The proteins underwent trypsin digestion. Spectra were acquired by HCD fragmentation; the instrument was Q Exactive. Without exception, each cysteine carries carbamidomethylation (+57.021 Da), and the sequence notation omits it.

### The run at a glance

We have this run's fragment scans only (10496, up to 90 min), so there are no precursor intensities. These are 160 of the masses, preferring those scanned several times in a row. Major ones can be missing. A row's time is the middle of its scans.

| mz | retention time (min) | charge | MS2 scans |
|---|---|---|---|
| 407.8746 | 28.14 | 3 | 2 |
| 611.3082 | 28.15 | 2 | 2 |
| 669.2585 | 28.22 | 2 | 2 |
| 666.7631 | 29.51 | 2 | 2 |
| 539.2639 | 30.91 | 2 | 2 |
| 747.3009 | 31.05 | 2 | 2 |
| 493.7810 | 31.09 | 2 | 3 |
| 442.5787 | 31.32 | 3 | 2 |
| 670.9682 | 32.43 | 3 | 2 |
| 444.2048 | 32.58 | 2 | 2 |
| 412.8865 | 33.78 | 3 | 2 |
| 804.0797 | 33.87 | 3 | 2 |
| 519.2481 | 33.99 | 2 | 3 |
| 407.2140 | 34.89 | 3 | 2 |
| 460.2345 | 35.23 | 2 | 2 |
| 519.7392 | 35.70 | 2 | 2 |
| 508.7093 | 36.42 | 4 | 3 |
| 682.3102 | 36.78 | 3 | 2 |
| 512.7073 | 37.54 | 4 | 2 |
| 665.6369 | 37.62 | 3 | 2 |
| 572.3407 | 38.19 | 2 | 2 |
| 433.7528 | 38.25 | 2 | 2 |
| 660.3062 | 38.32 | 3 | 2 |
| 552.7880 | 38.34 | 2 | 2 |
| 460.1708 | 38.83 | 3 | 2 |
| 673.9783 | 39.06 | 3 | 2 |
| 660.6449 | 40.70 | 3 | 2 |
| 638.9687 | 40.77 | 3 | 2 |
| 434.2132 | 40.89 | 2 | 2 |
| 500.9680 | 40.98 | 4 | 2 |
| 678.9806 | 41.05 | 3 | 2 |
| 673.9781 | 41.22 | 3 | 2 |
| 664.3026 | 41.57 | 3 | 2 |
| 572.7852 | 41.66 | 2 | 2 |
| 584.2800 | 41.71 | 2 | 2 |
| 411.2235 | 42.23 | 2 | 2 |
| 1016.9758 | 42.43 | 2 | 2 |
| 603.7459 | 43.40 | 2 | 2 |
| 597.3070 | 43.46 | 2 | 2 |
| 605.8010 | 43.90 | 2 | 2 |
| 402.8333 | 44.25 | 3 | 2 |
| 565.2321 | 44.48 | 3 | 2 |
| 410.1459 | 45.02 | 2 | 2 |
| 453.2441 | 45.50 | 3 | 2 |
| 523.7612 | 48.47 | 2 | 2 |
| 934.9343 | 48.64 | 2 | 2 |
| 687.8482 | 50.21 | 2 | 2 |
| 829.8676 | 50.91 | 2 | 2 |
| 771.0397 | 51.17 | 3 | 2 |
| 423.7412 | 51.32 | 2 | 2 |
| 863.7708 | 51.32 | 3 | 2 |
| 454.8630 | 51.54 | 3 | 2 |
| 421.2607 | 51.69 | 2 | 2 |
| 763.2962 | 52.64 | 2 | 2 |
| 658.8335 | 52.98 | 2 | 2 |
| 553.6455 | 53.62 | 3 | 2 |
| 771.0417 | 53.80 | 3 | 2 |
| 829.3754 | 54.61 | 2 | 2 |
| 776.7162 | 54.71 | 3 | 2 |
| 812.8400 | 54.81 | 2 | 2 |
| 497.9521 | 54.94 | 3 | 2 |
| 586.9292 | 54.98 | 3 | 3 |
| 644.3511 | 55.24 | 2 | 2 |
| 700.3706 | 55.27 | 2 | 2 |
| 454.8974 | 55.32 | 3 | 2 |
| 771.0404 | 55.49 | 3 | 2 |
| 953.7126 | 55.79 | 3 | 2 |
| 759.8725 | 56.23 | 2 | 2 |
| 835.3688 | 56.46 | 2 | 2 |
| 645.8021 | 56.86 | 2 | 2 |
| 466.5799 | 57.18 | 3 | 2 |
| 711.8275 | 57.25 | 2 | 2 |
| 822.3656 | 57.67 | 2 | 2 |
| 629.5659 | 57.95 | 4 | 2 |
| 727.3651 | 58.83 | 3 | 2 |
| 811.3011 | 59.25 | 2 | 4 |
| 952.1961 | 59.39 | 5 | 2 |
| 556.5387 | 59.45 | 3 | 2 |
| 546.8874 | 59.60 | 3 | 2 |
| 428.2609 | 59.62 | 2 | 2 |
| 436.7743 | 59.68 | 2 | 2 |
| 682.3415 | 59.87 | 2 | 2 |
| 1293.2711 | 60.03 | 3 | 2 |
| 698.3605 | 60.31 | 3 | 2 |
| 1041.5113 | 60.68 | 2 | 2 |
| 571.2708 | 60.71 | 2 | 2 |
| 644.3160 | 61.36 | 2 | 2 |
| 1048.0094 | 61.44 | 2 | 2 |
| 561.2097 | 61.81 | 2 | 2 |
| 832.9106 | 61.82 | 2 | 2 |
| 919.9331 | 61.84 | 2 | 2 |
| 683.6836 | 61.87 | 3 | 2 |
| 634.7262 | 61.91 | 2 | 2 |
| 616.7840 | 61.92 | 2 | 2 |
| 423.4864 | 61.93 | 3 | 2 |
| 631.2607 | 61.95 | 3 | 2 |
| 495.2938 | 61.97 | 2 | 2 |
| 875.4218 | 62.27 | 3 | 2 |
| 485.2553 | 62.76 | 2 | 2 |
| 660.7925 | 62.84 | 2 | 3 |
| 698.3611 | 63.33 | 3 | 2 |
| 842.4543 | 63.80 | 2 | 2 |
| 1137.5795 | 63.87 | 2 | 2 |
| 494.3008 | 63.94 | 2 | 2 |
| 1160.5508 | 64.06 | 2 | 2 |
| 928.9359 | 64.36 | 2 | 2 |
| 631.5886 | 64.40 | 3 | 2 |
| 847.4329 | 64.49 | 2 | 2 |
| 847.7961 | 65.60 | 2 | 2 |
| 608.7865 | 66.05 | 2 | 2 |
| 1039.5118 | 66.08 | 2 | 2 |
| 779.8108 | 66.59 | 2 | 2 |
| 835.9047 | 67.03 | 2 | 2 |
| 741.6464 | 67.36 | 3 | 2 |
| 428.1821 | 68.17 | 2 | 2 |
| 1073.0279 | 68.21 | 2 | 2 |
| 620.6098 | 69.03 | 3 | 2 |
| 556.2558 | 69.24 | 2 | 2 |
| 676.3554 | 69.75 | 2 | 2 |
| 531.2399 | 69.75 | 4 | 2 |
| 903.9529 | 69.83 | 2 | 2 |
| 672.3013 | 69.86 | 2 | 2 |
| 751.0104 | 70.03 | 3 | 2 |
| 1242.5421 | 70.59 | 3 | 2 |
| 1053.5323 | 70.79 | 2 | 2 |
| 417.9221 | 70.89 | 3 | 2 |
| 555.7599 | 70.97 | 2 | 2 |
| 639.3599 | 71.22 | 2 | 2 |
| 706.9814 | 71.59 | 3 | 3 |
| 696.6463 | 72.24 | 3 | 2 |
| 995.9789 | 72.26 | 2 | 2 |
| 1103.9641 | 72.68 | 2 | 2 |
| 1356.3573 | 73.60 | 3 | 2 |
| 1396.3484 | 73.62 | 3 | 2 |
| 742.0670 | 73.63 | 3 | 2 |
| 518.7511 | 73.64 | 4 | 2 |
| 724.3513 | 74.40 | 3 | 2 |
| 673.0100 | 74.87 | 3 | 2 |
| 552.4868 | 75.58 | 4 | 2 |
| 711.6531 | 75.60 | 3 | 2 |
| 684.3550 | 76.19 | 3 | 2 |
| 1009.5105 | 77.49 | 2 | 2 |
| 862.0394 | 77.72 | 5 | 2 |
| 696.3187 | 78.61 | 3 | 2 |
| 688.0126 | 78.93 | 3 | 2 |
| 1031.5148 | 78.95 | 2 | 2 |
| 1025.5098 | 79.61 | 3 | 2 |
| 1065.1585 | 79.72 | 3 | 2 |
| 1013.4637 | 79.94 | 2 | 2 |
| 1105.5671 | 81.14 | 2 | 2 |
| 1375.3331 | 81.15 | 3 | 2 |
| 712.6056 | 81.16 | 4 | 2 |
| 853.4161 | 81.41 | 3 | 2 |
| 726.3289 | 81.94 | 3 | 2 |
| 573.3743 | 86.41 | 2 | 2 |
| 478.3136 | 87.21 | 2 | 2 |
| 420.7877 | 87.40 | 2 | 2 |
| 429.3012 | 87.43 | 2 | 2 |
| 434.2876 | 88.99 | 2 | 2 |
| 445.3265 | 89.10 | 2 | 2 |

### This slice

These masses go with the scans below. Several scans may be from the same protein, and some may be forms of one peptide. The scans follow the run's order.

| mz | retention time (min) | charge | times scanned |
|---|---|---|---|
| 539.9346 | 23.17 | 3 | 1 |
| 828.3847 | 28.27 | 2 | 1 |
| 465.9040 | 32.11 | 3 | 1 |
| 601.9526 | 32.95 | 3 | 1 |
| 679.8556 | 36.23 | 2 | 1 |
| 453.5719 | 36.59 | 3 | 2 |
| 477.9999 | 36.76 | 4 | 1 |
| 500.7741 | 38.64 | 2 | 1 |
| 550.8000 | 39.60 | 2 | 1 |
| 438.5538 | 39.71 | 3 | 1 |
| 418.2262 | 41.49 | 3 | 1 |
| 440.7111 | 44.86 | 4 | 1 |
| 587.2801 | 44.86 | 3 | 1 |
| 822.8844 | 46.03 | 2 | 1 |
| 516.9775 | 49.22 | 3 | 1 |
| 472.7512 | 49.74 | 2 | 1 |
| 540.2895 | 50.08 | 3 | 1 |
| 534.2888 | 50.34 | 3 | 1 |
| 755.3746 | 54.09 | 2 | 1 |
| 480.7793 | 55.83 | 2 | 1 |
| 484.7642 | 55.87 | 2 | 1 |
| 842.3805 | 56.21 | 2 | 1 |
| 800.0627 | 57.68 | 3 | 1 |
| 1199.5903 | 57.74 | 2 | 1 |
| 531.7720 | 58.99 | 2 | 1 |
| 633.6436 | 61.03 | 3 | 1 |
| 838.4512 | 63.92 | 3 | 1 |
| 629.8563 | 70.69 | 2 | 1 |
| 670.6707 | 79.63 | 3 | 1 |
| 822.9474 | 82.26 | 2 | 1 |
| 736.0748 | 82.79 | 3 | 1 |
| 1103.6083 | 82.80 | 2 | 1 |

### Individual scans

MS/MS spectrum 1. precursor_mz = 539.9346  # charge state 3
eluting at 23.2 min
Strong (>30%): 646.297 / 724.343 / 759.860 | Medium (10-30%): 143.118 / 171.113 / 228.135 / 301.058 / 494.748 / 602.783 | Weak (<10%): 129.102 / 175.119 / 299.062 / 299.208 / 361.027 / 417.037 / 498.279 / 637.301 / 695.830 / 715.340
What each peak is:
- 724.343: y14++
- 646.297: y12++
- 759.860: y15++
- 143.118: a2
- 602.783: y11++
- 494.748: y9++
- 171.113: b2
- 228.135: b3
- 695.830: y13++
- 498.279: y4-NH3
- 715.340: y14-H2O++
- 175.119: y1
Potential peptides:
* VAGVSSESEGAEPSRR | fairly high

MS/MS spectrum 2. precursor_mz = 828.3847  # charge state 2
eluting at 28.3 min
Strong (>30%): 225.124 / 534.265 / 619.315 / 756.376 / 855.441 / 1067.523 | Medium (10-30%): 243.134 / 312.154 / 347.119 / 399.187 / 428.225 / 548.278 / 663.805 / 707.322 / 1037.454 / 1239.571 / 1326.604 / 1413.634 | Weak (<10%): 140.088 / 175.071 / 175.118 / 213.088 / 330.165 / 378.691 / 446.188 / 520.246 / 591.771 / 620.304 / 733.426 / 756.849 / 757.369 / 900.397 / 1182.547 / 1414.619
What each peak is:
- 534.265: y10++
- 1067.523: y10
- 756.376: y7
- 619.315: y6
- 225.124: b2-H2O
- 855.441: y8
- 1239.571: y12
- 312.154: b3-H2O
- 1326.604: y13
- 707.322: y14++
- 1413.634: y14
- 347.119: internal-SSGD
- 548.278: y5
- 399.187: b4-H2O
- 428.225: y8++
- 663.805: y13++
- 243.134: b2
- 1037.454: b10
- 330.165: b3
- 756.849: y15++
- 1182.547: y11
- 900.397: b9
- 213.088: internal-DP
- 175.071: internal-SS
- 175.118: y1
Potential peptides:
* (+42.01)-TVSSGDPDVHATNSAR | high

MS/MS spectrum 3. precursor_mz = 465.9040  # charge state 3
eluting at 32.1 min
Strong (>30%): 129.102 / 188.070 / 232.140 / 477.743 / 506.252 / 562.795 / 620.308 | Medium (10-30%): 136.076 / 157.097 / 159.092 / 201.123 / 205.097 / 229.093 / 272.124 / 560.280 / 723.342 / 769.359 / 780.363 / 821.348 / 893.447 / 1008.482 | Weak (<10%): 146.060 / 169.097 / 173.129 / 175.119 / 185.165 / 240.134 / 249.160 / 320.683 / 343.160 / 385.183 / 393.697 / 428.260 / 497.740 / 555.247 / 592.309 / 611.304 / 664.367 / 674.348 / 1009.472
What each peak is:
- 506.252: y10++
- 620.308: y12++
- 232.140: y2
- 562.795: y11++
- 129.102: a2
- 477.743: y9++
- 272.124: b3
- 157.097: b2
- 769.359: y7-NH3
- 393.697: y7++
- 175.119: y1
- 497.740: y10-NH3++
- 592.309: b7-H2O
- 169.097: internal-PA
- 385.183: y7-NH3++
Potential peptides:
* GVDLGPAPERGDGR | high

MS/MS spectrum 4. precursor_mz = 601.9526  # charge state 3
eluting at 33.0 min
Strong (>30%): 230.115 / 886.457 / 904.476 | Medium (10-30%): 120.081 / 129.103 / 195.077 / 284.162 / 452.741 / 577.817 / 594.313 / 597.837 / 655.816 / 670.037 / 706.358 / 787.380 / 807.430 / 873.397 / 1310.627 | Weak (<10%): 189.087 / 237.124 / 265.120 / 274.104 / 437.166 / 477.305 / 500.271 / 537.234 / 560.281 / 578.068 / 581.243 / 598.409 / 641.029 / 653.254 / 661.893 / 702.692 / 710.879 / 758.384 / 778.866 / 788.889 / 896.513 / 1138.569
What each peak is:
- 904.476: y8
- 230.115: b2
- 886.457: y8-H2O
- 452.741: y8++
- 129.103: y1-H2O
- 120.081: immonium F
- 655.816: y12++
- 1310.627: y12
- 807.430: y7
- 1138.569: y10
- 274.104: internal-TGD
- 778.866: y14-H2O++
- 437.166: internal-YTGD
- 265.120: internal-YT
- 237.124: internal-YT-CO
- 477.305: y4
Potential peptides:
* TQYTGDSFPTNDTTKK | fairly high

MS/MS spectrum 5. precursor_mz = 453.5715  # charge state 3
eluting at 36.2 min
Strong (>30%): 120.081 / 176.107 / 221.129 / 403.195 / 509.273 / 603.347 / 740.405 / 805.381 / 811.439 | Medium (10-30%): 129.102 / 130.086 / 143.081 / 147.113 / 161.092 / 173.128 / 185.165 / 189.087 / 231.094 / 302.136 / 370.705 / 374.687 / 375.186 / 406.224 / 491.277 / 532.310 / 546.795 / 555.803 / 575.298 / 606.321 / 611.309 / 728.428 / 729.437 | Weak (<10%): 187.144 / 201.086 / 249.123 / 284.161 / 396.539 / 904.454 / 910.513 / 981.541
What each peak is:
- 120.081: immonium F
- 740.405: y7
- 221.129: a2
- 811.439: y8
- 603.347: y6
- 129.102: y1-H2O
- 370.705: y7++
- 147.113: y1
- 606.321: y12++
- 491.277: y10++
- 532.310: y5
- 130.086: y1-NH3
- 406.224: y8++
- 302.136: internal-TEA
- 143.081: internal-AA
- 555.803: y11++
- 546.795: y11-H2O++
- 910.513: y9
- 201.086: internal-EA
- 981.541: y10
- 249.123: b2
Potential peptides:
* FTEAVAHAASQVK | high

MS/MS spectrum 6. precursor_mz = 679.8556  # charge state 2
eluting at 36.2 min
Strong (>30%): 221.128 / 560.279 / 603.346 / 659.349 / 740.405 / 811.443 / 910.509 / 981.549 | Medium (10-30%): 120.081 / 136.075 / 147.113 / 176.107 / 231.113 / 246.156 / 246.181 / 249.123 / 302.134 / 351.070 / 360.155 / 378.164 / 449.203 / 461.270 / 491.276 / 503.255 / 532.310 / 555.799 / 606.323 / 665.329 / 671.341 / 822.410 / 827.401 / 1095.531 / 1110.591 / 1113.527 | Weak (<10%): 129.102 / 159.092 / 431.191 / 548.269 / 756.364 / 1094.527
The same neutral mass as scan 5, in a different charge state and at about the same time. Recurring here: scan 5's y6, y7, y8, y9, y10, y10++, y11++ and y12++.
What each peak is:
- 811.443: y8
- 740.405: y7
- 603.346: y6
- 910.509: y9
- 221.128: a2
- 981.549: y10
- 449.203: b4
- 1110.591: y11
- 532.310: y5
- 249.123: b2
- 231.113: b2-H2O
- 555.799: y11++
- 360.155: b3-H2O
- 606.323: y12++
- 120.081: immonium F
- 1113.527: b11
- 147.113: y1
- 491.276: y10++
- 302.134: internal-TEA
- 378.164: b3
- 461.270: y4
- 827.401: b8
- 1095.531: b11-H2O
- 671.341: p-NH3++
- 246.181: y2
- 129.102: y1-H2O
- 756.364: b7
- 431.191: b4-H2O
- 548.269: b5
Potential peptides:
* FTEAVAHAASQVK | high

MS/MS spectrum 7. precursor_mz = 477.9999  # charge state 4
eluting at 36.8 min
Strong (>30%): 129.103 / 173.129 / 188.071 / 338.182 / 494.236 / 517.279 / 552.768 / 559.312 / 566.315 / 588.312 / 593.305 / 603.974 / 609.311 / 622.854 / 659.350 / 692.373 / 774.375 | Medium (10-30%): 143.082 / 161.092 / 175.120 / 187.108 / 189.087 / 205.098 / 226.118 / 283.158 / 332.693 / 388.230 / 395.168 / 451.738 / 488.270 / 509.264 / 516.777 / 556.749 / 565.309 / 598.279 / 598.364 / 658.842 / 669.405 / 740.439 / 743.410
What each peak is:
- 774.375: y7
- 593.305: b6
- 659.350: y6
- 552.768: y10++
- 609.311: y11++
- 129.103: a2
- 494.236: b5
- 692.373: b7
- 588.312: y5
- 517.279: y4
- 603.974: y17+++
- 388.230: y3
- 451.738: y8++
- 658.842: y12++
- 175.120: y1
- 143.082: internal-AA
- 565.309: a6
- 395.168: internal-GAHE
Potential peptides:
* VGAHEVVLSDKDAAENVR | high

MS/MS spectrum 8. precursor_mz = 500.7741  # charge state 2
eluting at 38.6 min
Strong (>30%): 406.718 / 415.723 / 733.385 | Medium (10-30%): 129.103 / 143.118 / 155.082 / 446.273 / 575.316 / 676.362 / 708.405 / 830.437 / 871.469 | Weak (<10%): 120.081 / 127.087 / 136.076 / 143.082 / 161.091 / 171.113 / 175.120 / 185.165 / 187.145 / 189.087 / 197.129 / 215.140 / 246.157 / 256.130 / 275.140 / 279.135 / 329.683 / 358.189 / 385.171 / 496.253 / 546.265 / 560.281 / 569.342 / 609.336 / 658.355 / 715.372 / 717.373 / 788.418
What each peak is:
- 415.723: y8++
- 733.385: y7
- 406.718: y8-H2O++
- 830.437: y8
- 676.362: y6
- 446.273: y4
- 143.118: a2
- 575.316: y5
- 155.082: internal-PG
- 187.145: internal-TL-CO
- 715.372: y7-H2O
- 175.120: y1
- 256.130: internal-PGT
- 385.171: internal-PGTE
- 171.113: b2
- 358.189: y7-H2O++
- 658.355: y6-H2O
- 197.129: internal-TL-H2O
- 329.683: y6-H2O++
- 127.087: internal-PG-CO
- 215.140: internal-TL
Potential peptides:
* GLPGTEGTLR | high

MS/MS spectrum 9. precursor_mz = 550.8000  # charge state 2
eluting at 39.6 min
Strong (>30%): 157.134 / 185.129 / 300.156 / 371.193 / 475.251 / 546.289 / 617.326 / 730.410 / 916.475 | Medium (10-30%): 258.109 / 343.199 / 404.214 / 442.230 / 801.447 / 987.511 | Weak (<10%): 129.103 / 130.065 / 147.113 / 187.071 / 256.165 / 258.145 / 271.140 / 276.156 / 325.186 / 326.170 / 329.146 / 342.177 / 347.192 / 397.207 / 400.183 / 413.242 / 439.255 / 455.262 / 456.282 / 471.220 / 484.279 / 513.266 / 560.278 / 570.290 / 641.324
What each peak is:
- 617.326: y7
- 916.475: y10
- 300.156: b3
- 730.410: y8
- 157.134: a2
- 546.289: y6
- 185.129: b2
- 371.193: b4
- 475.251: y5
- 404.214: y4
- 801.447: y9
- 987.511: y11
- 258.109: internal-ADA
- 343.199: a4
- 276.156: y2
- 258.145: y2-H2O
- 329.146: internal-AGAE
- 187.071: internal-AD
- 456.282: a5
- 347.192: y3
- 129.103: y1-H2O
- 256.165: internal-ALA
- 484.279: b5
- 147.113: y1
- 271.140: internal-AAAG
Potential peptides:
* LADALAAAGAEK | high

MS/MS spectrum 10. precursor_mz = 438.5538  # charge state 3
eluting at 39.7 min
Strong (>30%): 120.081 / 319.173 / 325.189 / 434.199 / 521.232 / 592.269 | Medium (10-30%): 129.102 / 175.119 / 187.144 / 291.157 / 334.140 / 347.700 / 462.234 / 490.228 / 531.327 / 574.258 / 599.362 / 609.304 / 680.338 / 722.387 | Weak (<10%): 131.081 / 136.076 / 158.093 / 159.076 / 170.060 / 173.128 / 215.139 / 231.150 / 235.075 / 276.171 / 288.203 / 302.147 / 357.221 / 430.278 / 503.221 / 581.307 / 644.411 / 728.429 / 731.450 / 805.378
What each peak is:
- 521.232: y5
- 319.173: y3
- 592.269: y6
- 434.199: y4
- 120.081: immonium F
- 609.304: b5
- 574.258: y6-H2O
- 175.119: y1
- 722.387: b6
- 462.234: b4
- 334.140: internal-EGF
- 581.307: a5
- 276.171: b2
- 503.221: y5-H2O
- 159.076: internal-AS
- 158.093: y1-NH3
- 302.147: y3-NH3
- 131.081: internal-AS-CO
Potential peptides:
* FKEGFIASDGSR | high

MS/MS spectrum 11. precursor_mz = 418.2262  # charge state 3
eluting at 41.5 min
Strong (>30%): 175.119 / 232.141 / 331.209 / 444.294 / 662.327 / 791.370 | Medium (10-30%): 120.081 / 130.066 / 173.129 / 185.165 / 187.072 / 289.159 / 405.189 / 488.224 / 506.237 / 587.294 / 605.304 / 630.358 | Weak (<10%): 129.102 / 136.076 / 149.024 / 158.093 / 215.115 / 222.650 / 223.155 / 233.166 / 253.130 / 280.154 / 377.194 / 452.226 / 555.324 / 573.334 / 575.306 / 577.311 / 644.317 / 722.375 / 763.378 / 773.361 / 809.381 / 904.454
What each peak is:
- 331.209: y3
- 232.141: y2
- 791.370: b8-H2O
- 444.294: y4
- 662.327: b7-H2O
- 175.119: y1
- 506.237: b5-H2O
- 630.358: y6
- 605.304: b6-H2O
- 405.189: b8++
- 187.072: b2
- 573.334: y5
- 809.381: b8
- 215.115: y2-NH3
- 555.324: y5-H2O
- 904.454: b9-H2O
- 222.650: y4++
- 158.093: y1-NH3
Potential peptides:
* EGVHTVGELVGR | high

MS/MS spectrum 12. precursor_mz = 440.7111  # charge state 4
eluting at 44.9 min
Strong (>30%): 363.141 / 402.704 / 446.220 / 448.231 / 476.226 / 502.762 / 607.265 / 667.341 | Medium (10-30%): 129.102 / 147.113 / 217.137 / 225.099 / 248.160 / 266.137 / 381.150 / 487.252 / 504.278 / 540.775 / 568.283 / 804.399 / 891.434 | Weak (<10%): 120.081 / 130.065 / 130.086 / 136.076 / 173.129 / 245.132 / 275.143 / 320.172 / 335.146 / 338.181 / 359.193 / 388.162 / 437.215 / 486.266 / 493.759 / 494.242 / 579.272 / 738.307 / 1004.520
What each peak is:
- 476.226: b4-H2O
- 363.141: b3-H2O
- 446.220: y7++
- 667.341: y5
- 402.704: y6++
- 607.265: b5-H2O
- 502.762: y8++
- 568.283: y9++
- 891.434: y7
- 225.099: internal-SH
- 217.137: internal-LM-CO
- 129.102: y1-H2O
- 804.399: y6
- 147.113: y1
- 504.278: y4
- 381.150: b3
- 248.160: y2
- 487.252: y4-NH3
- 130.086: y1-NH3
- 136.076: immonium Y
- 493.759: y8-H2O++
- 437.215: y7-H2O++
- 338.181: internal-LSH
- 486.266: y4-H2O
- 738.307: b6-H2O
- 320.172: internal-LSH-H2O
- 359.193: y3-NH3
- 245.132: internal-LM
- 1004.520: y8
- 388.162: internal-SHY
Potential peptides:
* ENHLMMLSHYQQTK | high

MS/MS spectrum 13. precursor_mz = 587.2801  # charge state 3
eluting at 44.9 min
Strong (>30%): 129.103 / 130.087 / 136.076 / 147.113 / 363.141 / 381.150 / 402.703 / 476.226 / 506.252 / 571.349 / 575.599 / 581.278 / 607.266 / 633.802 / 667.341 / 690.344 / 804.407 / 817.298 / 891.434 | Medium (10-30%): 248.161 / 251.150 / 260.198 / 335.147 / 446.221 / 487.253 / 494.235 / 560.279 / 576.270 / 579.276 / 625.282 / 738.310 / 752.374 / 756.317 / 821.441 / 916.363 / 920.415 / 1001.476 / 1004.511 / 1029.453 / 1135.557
The same neutral mass as scan 12, at another charge and at about the same time. Shared peaks include that scan's y1, y2, y5, y6, y6++, y7, y7++ and y8.
What each peak is:
- 667.341: y5
- 581.278: p-H2O+++
- 402.703: y6++
- 363.141: b3-H2O
- 506.252: y12+++
- 129.103: y1-H2O
- 891.434: y7
- 147.113: y1
- 381.150: b3
- 633.802: y10++
- 804.407: y6
- 607.266: b5-H2O
- 136.076: immonium Y
- 690.344: y11++
- 476.226: b4-H2O
- 130.087: y1-NH3
- 625.282: b5
- 738.310: b6-H2O
- 494.235: b4
- 487.253: y4-NH3
- 446.221: y7++
- 248.161: y2
- 756.317: b6
- 251.150: internal-HL
- 1135.557: y9
- 1004.511: y8
Potential peptides:
* ENHLMMLSHYQQTK | high

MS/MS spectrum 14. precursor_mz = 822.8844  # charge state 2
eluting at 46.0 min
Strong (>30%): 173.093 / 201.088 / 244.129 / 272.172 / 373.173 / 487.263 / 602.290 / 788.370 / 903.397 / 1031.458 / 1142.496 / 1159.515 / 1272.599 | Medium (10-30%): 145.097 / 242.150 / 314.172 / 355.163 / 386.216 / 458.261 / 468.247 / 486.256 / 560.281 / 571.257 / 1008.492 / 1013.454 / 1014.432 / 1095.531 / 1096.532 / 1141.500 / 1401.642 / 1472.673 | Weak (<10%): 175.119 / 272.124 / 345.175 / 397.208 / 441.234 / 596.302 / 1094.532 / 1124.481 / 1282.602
What each peak is:
- 1031.458: y8
- 1159.515: y9
- 903.397: y7
- 788.370: y6
- 1272.599: y10
- 487.263: y4
- 272.172: y2
- 373.173: b4
- 173.093: b2
- 602.290: y5
- 1142.496: y9-NH3
- 244.129: b3
- 201.088: internal-AE
- 1014.432: y8-NH3
- 355.163: b4-H2O
- 386.216: y3
- 1401.642: y11
- 314.172: internal-AEL
- 486.256: b5
- 145.097: a2
- 1013.454: y8-H2O
- 468.247: b5-H2O
- 571.257: y9-H2O++
- 458.261: a5
- 1472.673: y12
- 242.150: internal-LQ
- 175.119: y1
- 596.302: b6-H2O
- 272.124: internal-AAE
- 345.175: a4
Potential peptides:
* TAAELQQDWDTNPR | high

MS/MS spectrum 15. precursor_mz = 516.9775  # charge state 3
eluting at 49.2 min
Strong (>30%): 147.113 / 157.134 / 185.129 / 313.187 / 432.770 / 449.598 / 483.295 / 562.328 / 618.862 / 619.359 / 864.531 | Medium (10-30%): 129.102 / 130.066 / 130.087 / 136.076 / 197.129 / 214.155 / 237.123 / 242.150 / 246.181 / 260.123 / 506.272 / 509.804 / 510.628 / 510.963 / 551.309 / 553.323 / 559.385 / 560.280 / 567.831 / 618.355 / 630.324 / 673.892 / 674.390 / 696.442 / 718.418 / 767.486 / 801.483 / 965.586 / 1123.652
What each peak is:
- 864.531: y8
- 157.134: a2
- 432.770: y8++
- 185.129: b2
- 147.113: y1
- 619.359: internal-PAHTVI
- 483.295: y9++
- 313.187: b3
- 562.328: y11++
- 674.390: y13-NH3++
- 129.102: y1-H2O
- 242.150: internal-LQ
- 130.087: y1-NH3
- 214.155: internal-LQ-CO
- 696.442: y6
- 1123.652: y11
- 246.181: y2
- 553.323: y11-H2O++
- 559.385: y5
- 260.123: internal-SAT
- 767.486: y7
- 965.586: y9
- 509.804: y10-H2O++
- 673.892: y13-H2O++
- 506.272: internal-PAHTV
Potential peptides:
* ALQLSATPAHTVIVK | high

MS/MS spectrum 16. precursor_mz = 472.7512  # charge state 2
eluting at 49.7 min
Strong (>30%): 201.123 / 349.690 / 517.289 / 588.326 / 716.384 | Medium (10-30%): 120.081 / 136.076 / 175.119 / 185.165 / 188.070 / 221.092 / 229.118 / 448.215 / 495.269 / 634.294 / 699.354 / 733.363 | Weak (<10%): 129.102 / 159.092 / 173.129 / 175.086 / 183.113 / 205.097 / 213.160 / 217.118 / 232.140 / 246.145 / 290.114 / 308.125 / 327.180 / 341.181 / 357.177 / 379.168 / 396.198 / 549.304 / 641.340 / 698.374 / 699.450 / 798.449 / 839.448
What each peak is:
- 201.123: a2
- 588.326: y5
- 716.384: y6
- 517.289: y4
- 699.354: y6-NH3
- 229.118: b2
- 205.097: y1
- 159.092: immonium W
- 357.177: b3
- 641.340: b6
Potential peptides:
* DIQAGRVW | high

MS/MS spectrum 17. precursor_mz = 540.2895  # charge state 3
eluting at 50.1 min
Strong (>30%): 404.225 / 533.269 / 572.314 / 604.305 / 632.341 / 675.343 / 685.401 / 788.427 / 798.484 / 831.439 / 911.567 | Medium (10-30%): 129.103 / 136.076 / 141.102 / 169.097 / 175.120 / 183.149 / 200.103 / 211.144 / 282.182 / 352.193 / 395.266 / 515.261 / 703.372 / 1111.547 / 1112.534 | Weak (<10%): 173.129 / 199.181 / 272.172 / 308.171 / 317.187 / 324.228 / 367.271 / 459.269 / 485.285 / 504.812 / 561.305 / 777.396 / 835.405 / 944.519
What each peak is:
- 675.343: y7
- 604.305: y6
- 831.439: b8
- 404.225: y4
- 533.269: y5
- 788.427: y8
- 632.341: b6
- 703.372: b7
- 515.261: y5-H2O
- 200.103: internal-AQ
- 352.193: b7++
- 175.120: y1
- 561.305: b5
- 944.519: b9
Potential peptides:
* KSTPFAAQLAAESAAR | high
Further peaks fit a co-eluting peptide: APIIISNVPR (2+), giving b2 169.097, y2 272.172, b3 282.182, b4 395.266, y4 485.285, y5 572.314, y6 685.401, y7 798.484, y8 911.567

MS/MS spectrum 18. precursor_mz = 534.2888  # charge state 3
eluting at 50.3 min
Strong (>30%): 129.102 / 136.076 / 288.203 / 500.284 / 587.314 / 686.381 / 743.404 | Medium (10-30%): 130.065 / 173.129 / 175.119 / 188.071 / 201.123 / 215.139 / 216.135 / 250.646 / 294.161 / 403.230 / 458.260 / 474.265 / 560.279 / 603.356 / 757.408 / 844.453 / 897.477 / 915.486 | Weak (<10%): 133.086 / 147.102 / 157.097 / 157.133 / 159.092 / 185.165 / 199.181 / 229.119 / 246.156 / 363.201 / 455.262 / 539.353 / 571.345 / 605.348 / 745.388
What each peak is:
- 587.314: y5
- 288.203: y2
- 743.404: y7
- 500.284: y4
- 129.102: internal-GV-CO
- 250.646: y4++
- 915.486: b9
- 294.161: y5++
- 175.119: y1
- 757.408: b7
- 844.453: y8
- 897.477: b9-H2O
- 403.230: y3
- 216.135: b2
- 201.123: internal-LD-CO
- 458.260: b4
- 571.345: b5
- 157.097: internal-GV
- 363.201: y7-H2O++
- 229.119: internal-LD
Potential peptides:
* SKEILDATGVSPDLR | high

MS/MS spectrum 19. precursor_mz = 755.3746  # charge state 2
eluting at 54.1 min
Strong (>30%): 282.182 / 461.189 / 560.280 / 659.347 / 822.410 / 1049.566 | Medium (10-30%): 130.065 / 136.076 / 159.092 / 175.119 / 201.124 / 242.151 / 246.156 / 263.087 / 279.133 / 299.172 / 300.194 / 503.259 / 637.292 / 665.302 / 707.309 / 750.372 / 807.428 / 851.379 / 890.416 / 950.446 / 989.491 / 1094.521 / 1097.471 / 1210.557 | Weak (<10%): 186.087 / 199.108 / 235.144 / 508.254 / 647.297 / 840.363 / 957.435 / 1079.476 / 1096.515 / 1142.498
What each peak is:
- 461.189: y4
- 1049.566: b10
- 282.182: b3-H2O
- 1097.471: y10
- 242.151: internal-LGA
- 201.124: b2
- 263.087: y2
- 807.428: b8
- 300.194: b3
- 1210.557: y11
- 1079.476: y10-H2O
- 840.363: y7
Potential peptides:
* LSVLGAEHIEPTDE | high

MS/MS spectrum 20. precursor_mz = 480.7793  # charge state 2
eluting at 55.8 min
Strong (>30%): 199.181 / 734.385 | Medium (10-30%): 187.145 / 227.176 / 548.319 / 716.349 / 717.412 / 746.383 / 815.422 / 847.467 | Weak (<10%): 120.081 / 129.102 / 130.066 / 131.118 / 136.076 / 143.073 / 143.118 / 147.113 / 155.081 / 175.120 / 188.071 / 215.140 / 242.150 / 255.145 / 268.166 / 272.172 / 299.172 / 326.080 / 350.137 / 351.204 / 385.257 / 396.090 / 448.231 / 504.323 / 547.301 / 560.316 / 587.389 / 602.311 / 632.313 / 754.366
What each peak is:
- 734.385: y6
- 199.181: a2
- 548.319: y4
- 847.467: y7
- 227.176: b2
- 136.076: immonium Y
- 255.145: y2-NH3
- 175.120: y1
- 272.172: y2
- 385.257: y3
- 350.137: internal-GEY
Potential peptides:
* LLGEYLPR | high

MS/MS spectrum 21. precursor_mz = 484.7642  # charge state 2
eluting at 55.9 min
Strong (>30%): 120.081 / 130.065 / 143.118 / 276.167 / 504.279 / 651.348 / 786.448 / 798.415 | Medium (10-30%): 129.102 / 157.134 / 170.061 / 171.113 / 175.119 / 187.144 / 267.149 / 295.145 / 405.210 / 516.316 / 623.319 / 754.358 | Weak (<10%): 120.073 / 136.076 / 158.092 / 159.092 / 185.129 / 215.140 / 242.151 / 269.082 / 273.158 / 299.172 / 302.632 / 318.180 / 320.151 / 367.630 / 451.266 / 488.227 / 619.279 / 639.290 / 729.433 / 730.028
What each peak is:
- 798.415: y6
- 504.279: y4
- 120.081: immonium F
- 651.348: y5
- 143.118: a2
- 276.167: y2
- 267.149: internal-FF-CO
- 171.113: b2
- 175.119: y1
- 295.145: internal-FF
- 405.210: y3
- 318.180: b3
- 158.092: y1-NH3
Potential peptides:
* AVFFVETR | high

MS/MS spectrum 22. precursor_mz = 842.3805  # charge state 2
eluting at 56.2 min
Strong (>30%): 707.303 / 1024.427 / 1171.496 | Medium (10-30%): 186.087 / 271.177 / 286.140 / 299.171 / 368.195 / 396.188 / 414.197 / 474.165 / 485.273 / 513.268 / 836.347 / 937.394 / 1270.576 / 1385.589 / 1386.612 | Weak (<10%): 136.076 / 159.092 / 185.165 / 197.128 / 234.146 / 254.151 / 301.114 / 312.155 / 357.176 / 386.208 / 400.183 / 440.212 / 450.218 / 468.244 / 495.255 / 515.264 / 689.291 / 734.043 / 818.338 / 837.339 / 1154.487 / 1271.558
What each peak is:
- 707.303: y6
- 1171.496: y10
- 1024.427: y9
- 1385.589: y12
- 937.394: y8
- 271.177: a4
- 396.188: b5-H2O
- 286.140: internal-GLD
- 474.165: internal-PCTD
- 414.197: b5
- 186.087: b3
- 513.268: b6
- 485.273: a6
- 299.171: b4
- 836.347: y7
- 689.291: y6-H2O
- 450.218: y4
- 495.255: b6-H2O
- 818.338: y7-H2O
- 357.176: internal-AGLD
- 234.146: y2
Potential peptides:
* GAGLDVFSTEPCTDSK | high

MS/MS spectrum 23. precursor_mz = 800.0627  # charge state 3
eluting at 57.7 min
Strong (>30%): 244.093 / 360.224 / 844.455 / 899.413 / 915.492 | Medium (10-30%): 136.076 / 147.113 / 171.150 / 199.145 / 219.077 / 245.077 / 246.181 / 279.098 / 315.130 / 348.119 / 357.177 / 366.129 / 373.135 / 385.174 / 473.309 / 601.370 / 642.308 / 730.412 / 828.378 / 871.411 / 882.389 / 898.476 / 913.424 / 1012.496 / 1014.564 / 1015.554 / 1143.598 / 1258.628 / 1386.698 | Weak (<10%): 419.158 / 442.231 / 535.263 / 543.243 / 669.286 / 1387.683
What each peak is:
- 915.492: y8
- 844.455: y7
- 360.224: y3
- 899.413: b9
- 244.093: internal-NE
- 1014.564: y9
- 245.077: internal-DE
- 601.370: y5
- 730.412: y6
- 473.309: y4
- 147.113: y1
- 828.378: b8
- 171.150: a2
- 315.130: internal-NEA
- 1386.698: y13
- 1012.496: b10
- 642.308: b6
- 1258.628: y11
- 199.145: b2
- 898.476: y8-NH3
- 357.177: internal-DALG
- 246.181: y2
- 373.135: internal-GADE
- 1143.598: y10
- 882.389: b9-NH3
- 442.231: b4
Potential peptides:
* VVNEAEADALGADEVANEQINVK | high

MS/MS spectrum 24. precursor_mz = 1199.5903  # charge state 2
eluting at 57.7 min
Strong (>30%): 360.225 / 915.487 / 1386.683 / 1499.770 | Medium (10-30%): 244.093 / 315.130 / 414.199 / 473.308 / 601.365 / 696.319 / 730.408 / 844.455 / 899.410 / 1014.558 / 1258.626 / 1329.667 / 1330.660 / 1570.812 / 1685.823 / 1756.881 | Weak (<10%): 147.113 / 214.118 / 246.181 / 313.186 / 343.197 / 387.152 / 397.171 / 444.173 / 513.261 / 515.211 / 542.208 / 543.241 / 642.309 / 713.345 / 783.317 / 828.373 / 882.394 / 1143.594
The same neutral mass as scan 23, in a different charge state and at about the same time. Recurring here: that scan's y5, y6, y7, y8, y9, y10, y11 and y13.
What each peak is:
- 1386.683: y13
- 915.487: y8
- 1499.770: y14
- 360.225: y3
- 315.130: internal-NEA
- 1258.626: y11
- 899.410: b9
- 244.093: internal-NE
- 844.455: y7
- 1330.660: y12 isotope
- 1756.881: y17
- 1329.667: y12
- 414.199: internal-VNEA
- 1685.823: y16
- 601.365: y5
- 730.408: y6
- 1570.812: y15
- 473.308: y4
- 696.319: b7-NH3
- 1014.558: y9
- 444.173: internal-NEAE
- 828.373: b8
- 642.309: b6
- 1143.594: y10
- 513.261: b5
- 246.181: y2
- 713.345: b7
- 313.186: b3
- 214.118: internal-VN
- 147.113: y1
- 343.197: y3-NH3
- 387.152: internal-AEAD
Potential peptides:
* VVNEAEADALGADEVANEQINVK | high

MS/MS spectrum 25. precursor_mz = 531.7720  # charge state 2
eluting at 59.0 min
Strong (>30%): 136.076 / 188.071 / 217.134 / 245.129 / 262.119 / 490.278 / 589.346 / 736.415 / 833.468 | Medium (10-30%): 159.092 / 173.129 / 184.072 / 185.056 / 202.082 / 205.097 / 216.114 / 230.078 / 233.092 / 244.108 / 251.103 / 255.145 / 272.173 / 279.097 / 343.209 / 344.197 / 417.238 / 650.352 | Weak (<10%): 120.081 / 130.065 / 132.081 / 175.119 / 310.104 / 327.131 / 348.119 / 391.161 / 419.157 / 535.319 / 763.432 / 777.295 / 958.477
What each peak is:
- 589.346: y5
- 490.278: y4
- 833.468: y7
- 736.415: y6
- 217.134: internal-PF-CO
- 245.129: internal-PF
- 417.238: y7++
- 343.209: y3
- 202.082: a2
- 230.078: b2
- 344.197: internal-PFV
- 255.145: y2-NH3
- 272.173: y2
- 327.131: b3
- 310.104: b3-NH3
- 120.081: immonium F
- 175.119: y1
Potential peptides:
* NDPFVFAPR | high

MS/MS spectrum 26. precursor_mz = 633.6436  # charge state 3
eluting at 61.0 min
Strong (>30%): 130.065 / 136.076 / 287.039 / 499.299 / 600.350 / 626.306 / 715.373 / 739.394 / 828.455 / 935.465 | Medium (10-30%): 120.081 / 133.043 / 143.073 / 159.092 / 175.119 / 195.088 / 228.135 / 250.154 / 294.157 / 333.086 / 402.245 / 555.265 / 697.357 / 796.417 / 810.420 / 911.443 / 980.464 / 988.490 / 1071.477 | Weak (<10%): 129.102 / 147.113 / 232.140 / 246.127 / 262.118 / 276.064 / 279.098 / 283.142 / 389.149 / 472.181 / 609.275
What each peak is:
- 715.373: y7
- 499.299: y5
- 600.350: y6
- 626.306: b6
- 828.455: y8
- 739.394: b7
- 697.357: y7-H2O
- 911.443: b9
- 402.245: y4
- 1071.477: b10
- 195.088: b2
- 988.490: y9
- 250.154: y5++
- 294.157: b3
- 796.417: b8
- 133.043: immonium C(cam)
- 175.119: y1
- 120.081: immonium F
- 555.265: b5
- 333.086: internal-GDC
- 228.135: internal-GLG
- 609.275: b6-NH3
- 232.140: y2
- 262.118: internal-FN
- 389.149: internal-DCL
- 276.064: internal-DC
Potential peptides:
* GHVFNALGDCLDTPGLGR | high

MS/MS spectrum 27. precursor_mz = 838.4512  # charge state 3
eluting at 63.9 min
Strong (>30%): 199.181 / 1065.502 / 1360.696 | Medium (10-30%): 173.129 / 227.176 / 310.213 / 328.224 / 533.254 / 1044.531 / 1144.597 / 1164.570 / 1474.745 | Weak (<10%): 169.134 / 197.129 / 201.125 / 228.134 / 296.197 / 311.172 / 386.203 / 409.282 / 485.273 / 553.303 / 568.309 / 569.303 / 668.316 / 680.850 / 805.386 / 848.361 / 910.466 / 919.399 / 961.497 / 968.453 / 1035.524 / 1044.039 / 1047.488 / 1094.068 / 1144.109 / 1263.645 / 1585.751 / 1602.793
What each peak is:
- 1065.502: y9
- 199.181: a2
- 1360.696: y12
- 227.176: b2
- 1164.570: y10
- 310.213: b3-H2O
- 328.224: b3
- 1044.531: y19++ isotope
- 533.254: y9++
- 1474.745: y13
- 1585.751: y14-NH3
- 1044.039: y19++
- 201.125: y2-NH3
- 1035.524: y19-NH3++
- 1144.109: y21++
- 228.134: internal-NL
- 805.386: y7
- 409.282: b4-H2O
- 169.134: internal-PV-CO
- 197.129: internal-PV
- 553.303: y5
- 680.850: y12++
- 1602.793: y14
- 296.197: internal-PVV
- 1263.645: y11
- 386.203: internal-GTNL
- 311.172: internal-NPV
- 1047.488: y9-H2O
- 968.453: y8
Potential peptides:
* IITVGTNLVQNPVVPYHDYTAAK | high

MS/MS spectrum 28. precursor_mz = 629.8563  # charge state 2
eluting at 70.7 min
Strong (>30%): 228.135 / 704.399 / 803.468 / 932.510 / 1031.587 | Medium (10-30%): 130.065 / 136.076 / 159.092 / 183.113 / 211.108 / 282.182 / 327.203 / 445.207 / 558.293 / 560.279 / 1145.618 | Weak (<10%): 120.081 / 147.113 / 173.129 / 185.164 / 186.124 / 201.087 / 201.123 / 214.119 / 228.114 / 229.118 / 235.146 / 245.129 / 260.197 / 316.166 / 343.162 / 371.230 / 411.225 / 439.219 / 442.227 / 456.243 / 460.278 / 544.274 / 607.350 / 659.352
What each peak is:
- 704.399: y6
- 228.135: b2
- 932.510: y8
- 1031.587: y9
- 803.468: y7
- 445.207: internal-PFAE
- 211.108: b2-NH3
- 558.293: internal-PFAEL
- 327.203: b3
- 1145.618: y10
- 186.124: internal-NV-CO
- 343.162: internal-NVE
- 229.118: internal-VE
- 456.243: b4
- 120.081: immonium F
- 214.119: internal-NV
- 371.230: y3-H2O
- 316.166: internal-PFA
- 460.278: y4
- 201.087: internal-AE
- 439.219: b4-NH3
- 260.197: y2
- 245.129: internal-PF
- 201.123: internal-VE-CO
- 607.350: y5
- 147.113: y1
Potential peptides:
* INVEVPFAELK | high

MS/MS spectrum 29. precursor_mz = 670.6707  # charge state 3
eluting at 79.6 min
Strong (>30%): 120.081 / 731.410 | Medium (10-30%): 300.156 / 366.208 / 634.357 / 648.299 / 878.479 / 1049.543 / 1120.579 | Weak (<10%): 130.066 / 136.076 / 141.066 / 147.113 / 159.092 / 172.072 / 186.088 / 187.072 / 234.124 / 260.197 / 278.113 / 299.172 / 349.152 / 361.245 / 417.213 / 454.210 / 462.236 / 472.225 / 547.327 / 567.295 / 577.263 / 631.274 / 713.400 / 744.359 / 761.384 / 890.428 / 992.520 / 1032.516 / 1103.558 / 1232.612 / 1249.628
What each peak is:
- 731.410: y6
- 120.081: immonium F
- 878.479: y7
- 366.208: y6++
- 648.299: b6
- 1049.543: y9
- 634.357: y5
- 1120.579: y10
- 300.156: b3
- 631.274: b6-NH3
- 361.245: y3
- 547.327: y4
- 349.152: internal-YNA
- 136.076: immonium Y
- 278.113: internal-YN
- 1249.628: y11
- 577.263: b5
- 992.520: y8
- 462.236: internal-LYNA
- 713.400: y6-H2O
- 147.113: y1
- 172.072: internal-GN
- 187.072: b2
- 1032.516: y9-NH3
- 159.092: immonium W
- 299.172: internal-NAI
- 890.428: b8
- 186.088: internal-NA
- 744.359: b7-NH3
- 260.197: y2
- 1103.558: y10-NH3
- 761.384: b7
Potential peptides:
* ADLYNAIEAGNFPSWTLK | high

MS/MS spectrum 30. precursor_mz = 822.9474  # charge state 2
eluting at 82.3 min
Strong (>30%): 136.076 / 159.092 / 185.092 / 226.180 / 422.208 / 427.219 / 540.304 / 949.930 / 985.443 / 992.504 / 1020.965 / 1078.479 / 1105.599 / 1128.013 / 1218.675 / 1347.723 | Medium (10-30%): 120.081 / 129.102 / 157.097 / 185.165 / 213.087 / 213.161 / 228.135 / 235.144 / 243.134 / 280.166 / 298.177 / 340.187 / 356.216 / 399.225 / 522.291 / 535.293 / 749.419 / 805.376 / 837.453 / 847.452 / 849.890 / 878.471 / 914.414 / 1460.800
What each peak is:
- 1105.599: y10
- 427.219: b4
- 992.504: y9
- 1218.675: y11
- 1347.723: y12
- 540.304: b5
- 422.208: y4
- 185.092: b2
- 298.177: b3
- 280.166: b3-H2O
- 340.187: internal-PIE
- 157.097: a2
- 749.419: y7
- 1460.800: y13
- 878.471: y8
- 243.134: internal-IE
- 129.102: y1-H2O
- 399.225: a4
- 228.135: internal-IN
- 522.291: b5-H2O
- 535.293: y5
- 356.216: internal-IEI
Potential peptides:
* SPIEIINETLLSGMK | high

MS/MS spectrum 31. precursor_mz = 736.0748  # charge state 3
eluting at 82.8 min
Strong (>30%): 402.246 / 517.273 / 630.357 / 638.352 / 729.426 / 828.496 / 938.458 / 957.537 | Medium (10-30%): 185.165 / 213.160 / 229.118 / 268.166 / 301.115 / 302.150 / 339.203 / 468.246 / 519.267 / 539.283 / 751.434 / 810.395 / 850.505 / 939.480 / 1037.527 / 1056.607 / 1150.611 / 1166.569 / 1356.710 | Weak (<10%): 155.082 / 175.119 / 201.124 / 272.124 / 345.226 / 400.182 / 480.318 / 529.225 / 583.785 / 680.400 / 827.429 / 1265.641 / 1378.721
What each peak is:
- 729.426: y7
- 630.357: y6
- 957.537: y9
- 402.246: y4
- 517.273: y5
- 828.496: y8
- 185.165: a2
- 539.283: internal-PGIAEA
- 850.505: b9
- 1056.607: y10
- 468.246: internal-PGIAE
- 213.160: b2
- 751.434: b8
- 301.115: internal-GDQ
- 229.118: internal-VE
- 268.166: internal-LPG
- 1150.611: b12
- 1356.710: y13
- 339.203: internal-PGIA
- 175.119: y1
- 480.318: b5
- 680.400: b7
- 400.182: internal-VGDQ
- 201.124: internal-VE-CO
- 1378.721: b14
- 155.082: internal-PG
- 272.124: internal-AEA
- 345.226: y3
Potential peptides:
* VLPGIAEAVGDQVEVVLDGGIR | high

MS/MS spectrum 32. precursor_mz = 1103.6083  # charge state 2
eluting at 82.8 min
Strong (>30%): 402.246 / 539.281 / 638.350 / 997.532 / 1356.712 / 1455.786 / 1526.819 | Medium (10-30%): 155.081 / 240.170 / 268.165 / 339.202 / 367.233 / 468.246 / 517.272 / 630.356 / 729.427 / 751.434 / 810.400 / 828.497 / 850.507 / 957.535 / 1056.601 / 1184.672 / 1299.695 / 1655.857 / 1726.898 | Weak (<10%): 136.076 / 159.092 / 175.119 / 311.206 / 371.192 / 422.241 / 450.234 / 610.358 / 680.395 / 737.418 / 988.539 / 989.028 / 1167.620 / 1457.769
Same neutral mass as scan 31, at another charge and at about the same time. The peaks in common include that scan's y4, y5, y6, y7, y8, y9, y10 and y13.
What each peak is:
- 1356.712: y13
- 997.532: y20++
- 402.246: y4
- 1455.786: y14
- 1526.819: y15
- 539.281: internal-PGIAEA
- 268.165: internal-LPG
- 1726.898: y17
- 957.535: y9
- 468.246: internal-PGIAE
- 630.356: y6
- 339.202: internal-PGIA
- 729.427: y7
- 1184.672: y11
- 155.081: internal-PG
- 1299.695: y12
- 517.272: y5
- 1056.601: y10
- 751.434: b8
- 1655.857: y16
- 828.497: y8
- 850.507: b9
- 367.233: b4
- 989.028: y20-NH3++
- 1167.620: y11-NH3
- 175.119: y1
- 680.395: b7
- 988.539: y20-H2O++
- 371.192: internal-GIAE
Potential peptides:
* VLPGIAEAVGDQVEVVLDGGIR | high

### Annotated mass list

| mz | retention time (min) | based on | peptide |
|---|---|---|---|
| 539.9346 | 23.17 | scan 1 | VAGVSSESEGAEPSRR |
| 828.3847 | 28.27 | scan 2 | (+42.01)-TVSSGDPDVHATNSAR |
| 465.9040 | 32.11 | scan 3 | GVDLGPAPERGDGR |
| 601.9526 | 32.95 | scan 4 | TQYTGDSFPTNDTTKK |
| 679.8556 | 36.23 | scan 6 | FTEAVAHAASQVK |
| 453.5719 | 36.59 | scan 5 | FTEAVAHAASQVK |
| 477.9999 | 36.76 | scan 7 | VGAHEVVLSDKDAAENVR |
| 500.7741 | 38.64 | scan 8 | GLPGTEGTLR |
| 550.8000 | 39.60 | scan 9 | LADALAAAGAEK |
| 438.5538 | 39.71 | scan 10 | FKEGFIASDGSR |
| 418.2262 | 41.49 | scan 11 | EGVHTVGELVGR |
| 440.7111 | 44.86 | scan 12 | ENHLMMLSHYQQTK |
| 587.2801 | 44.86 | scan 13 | ENHLMMLSHYQQTK |
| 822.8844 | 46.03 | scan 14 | TAAELQQDWDTNPR |
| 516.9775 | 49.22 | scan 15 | ALQLSATPAHTVIVK |
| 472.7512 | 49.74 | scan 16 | DIQAGRVW |
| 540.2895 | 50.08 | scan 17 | KSTPFAAQLAAESAAR |
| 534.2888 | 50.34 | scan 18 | SKEILDATGVSPDLR |
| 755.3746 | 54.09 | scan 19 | LSVLGAEHIEPTDE |
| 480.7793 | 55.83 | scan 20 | LLGEYLPR |
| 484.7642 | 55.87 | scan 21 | AVFFVETR |
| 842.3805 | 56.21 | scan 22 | GAGLDVFSTEPCTDSK |
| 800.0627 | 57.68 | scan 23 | VVNEAEADALGADEVANEQINVK |
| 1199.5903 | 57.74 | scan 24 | VVNEAEADALGADEVANEQINVK |
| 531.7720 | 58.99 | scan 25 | NDPFVFAPR |
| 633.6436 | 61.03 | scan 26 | GHVFNALGDCLDTPGLGR |
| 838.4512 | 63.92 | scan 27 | IITVGTNLVQNPVVPYHDYTAAK |
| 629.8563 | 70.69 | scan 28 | INVEVPFAELK |
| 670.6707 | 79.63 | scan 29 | ADLYNAIEAGNFPSWTLK |
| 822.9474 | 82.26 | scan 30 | SPIEIINETLLSGMK |
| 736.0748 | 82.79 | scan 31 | VLPGIAEAVGDQVEVVLDGGIR |
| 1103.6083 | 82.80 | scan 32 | VLPGIAEAVGDQVEVVLDGGIR |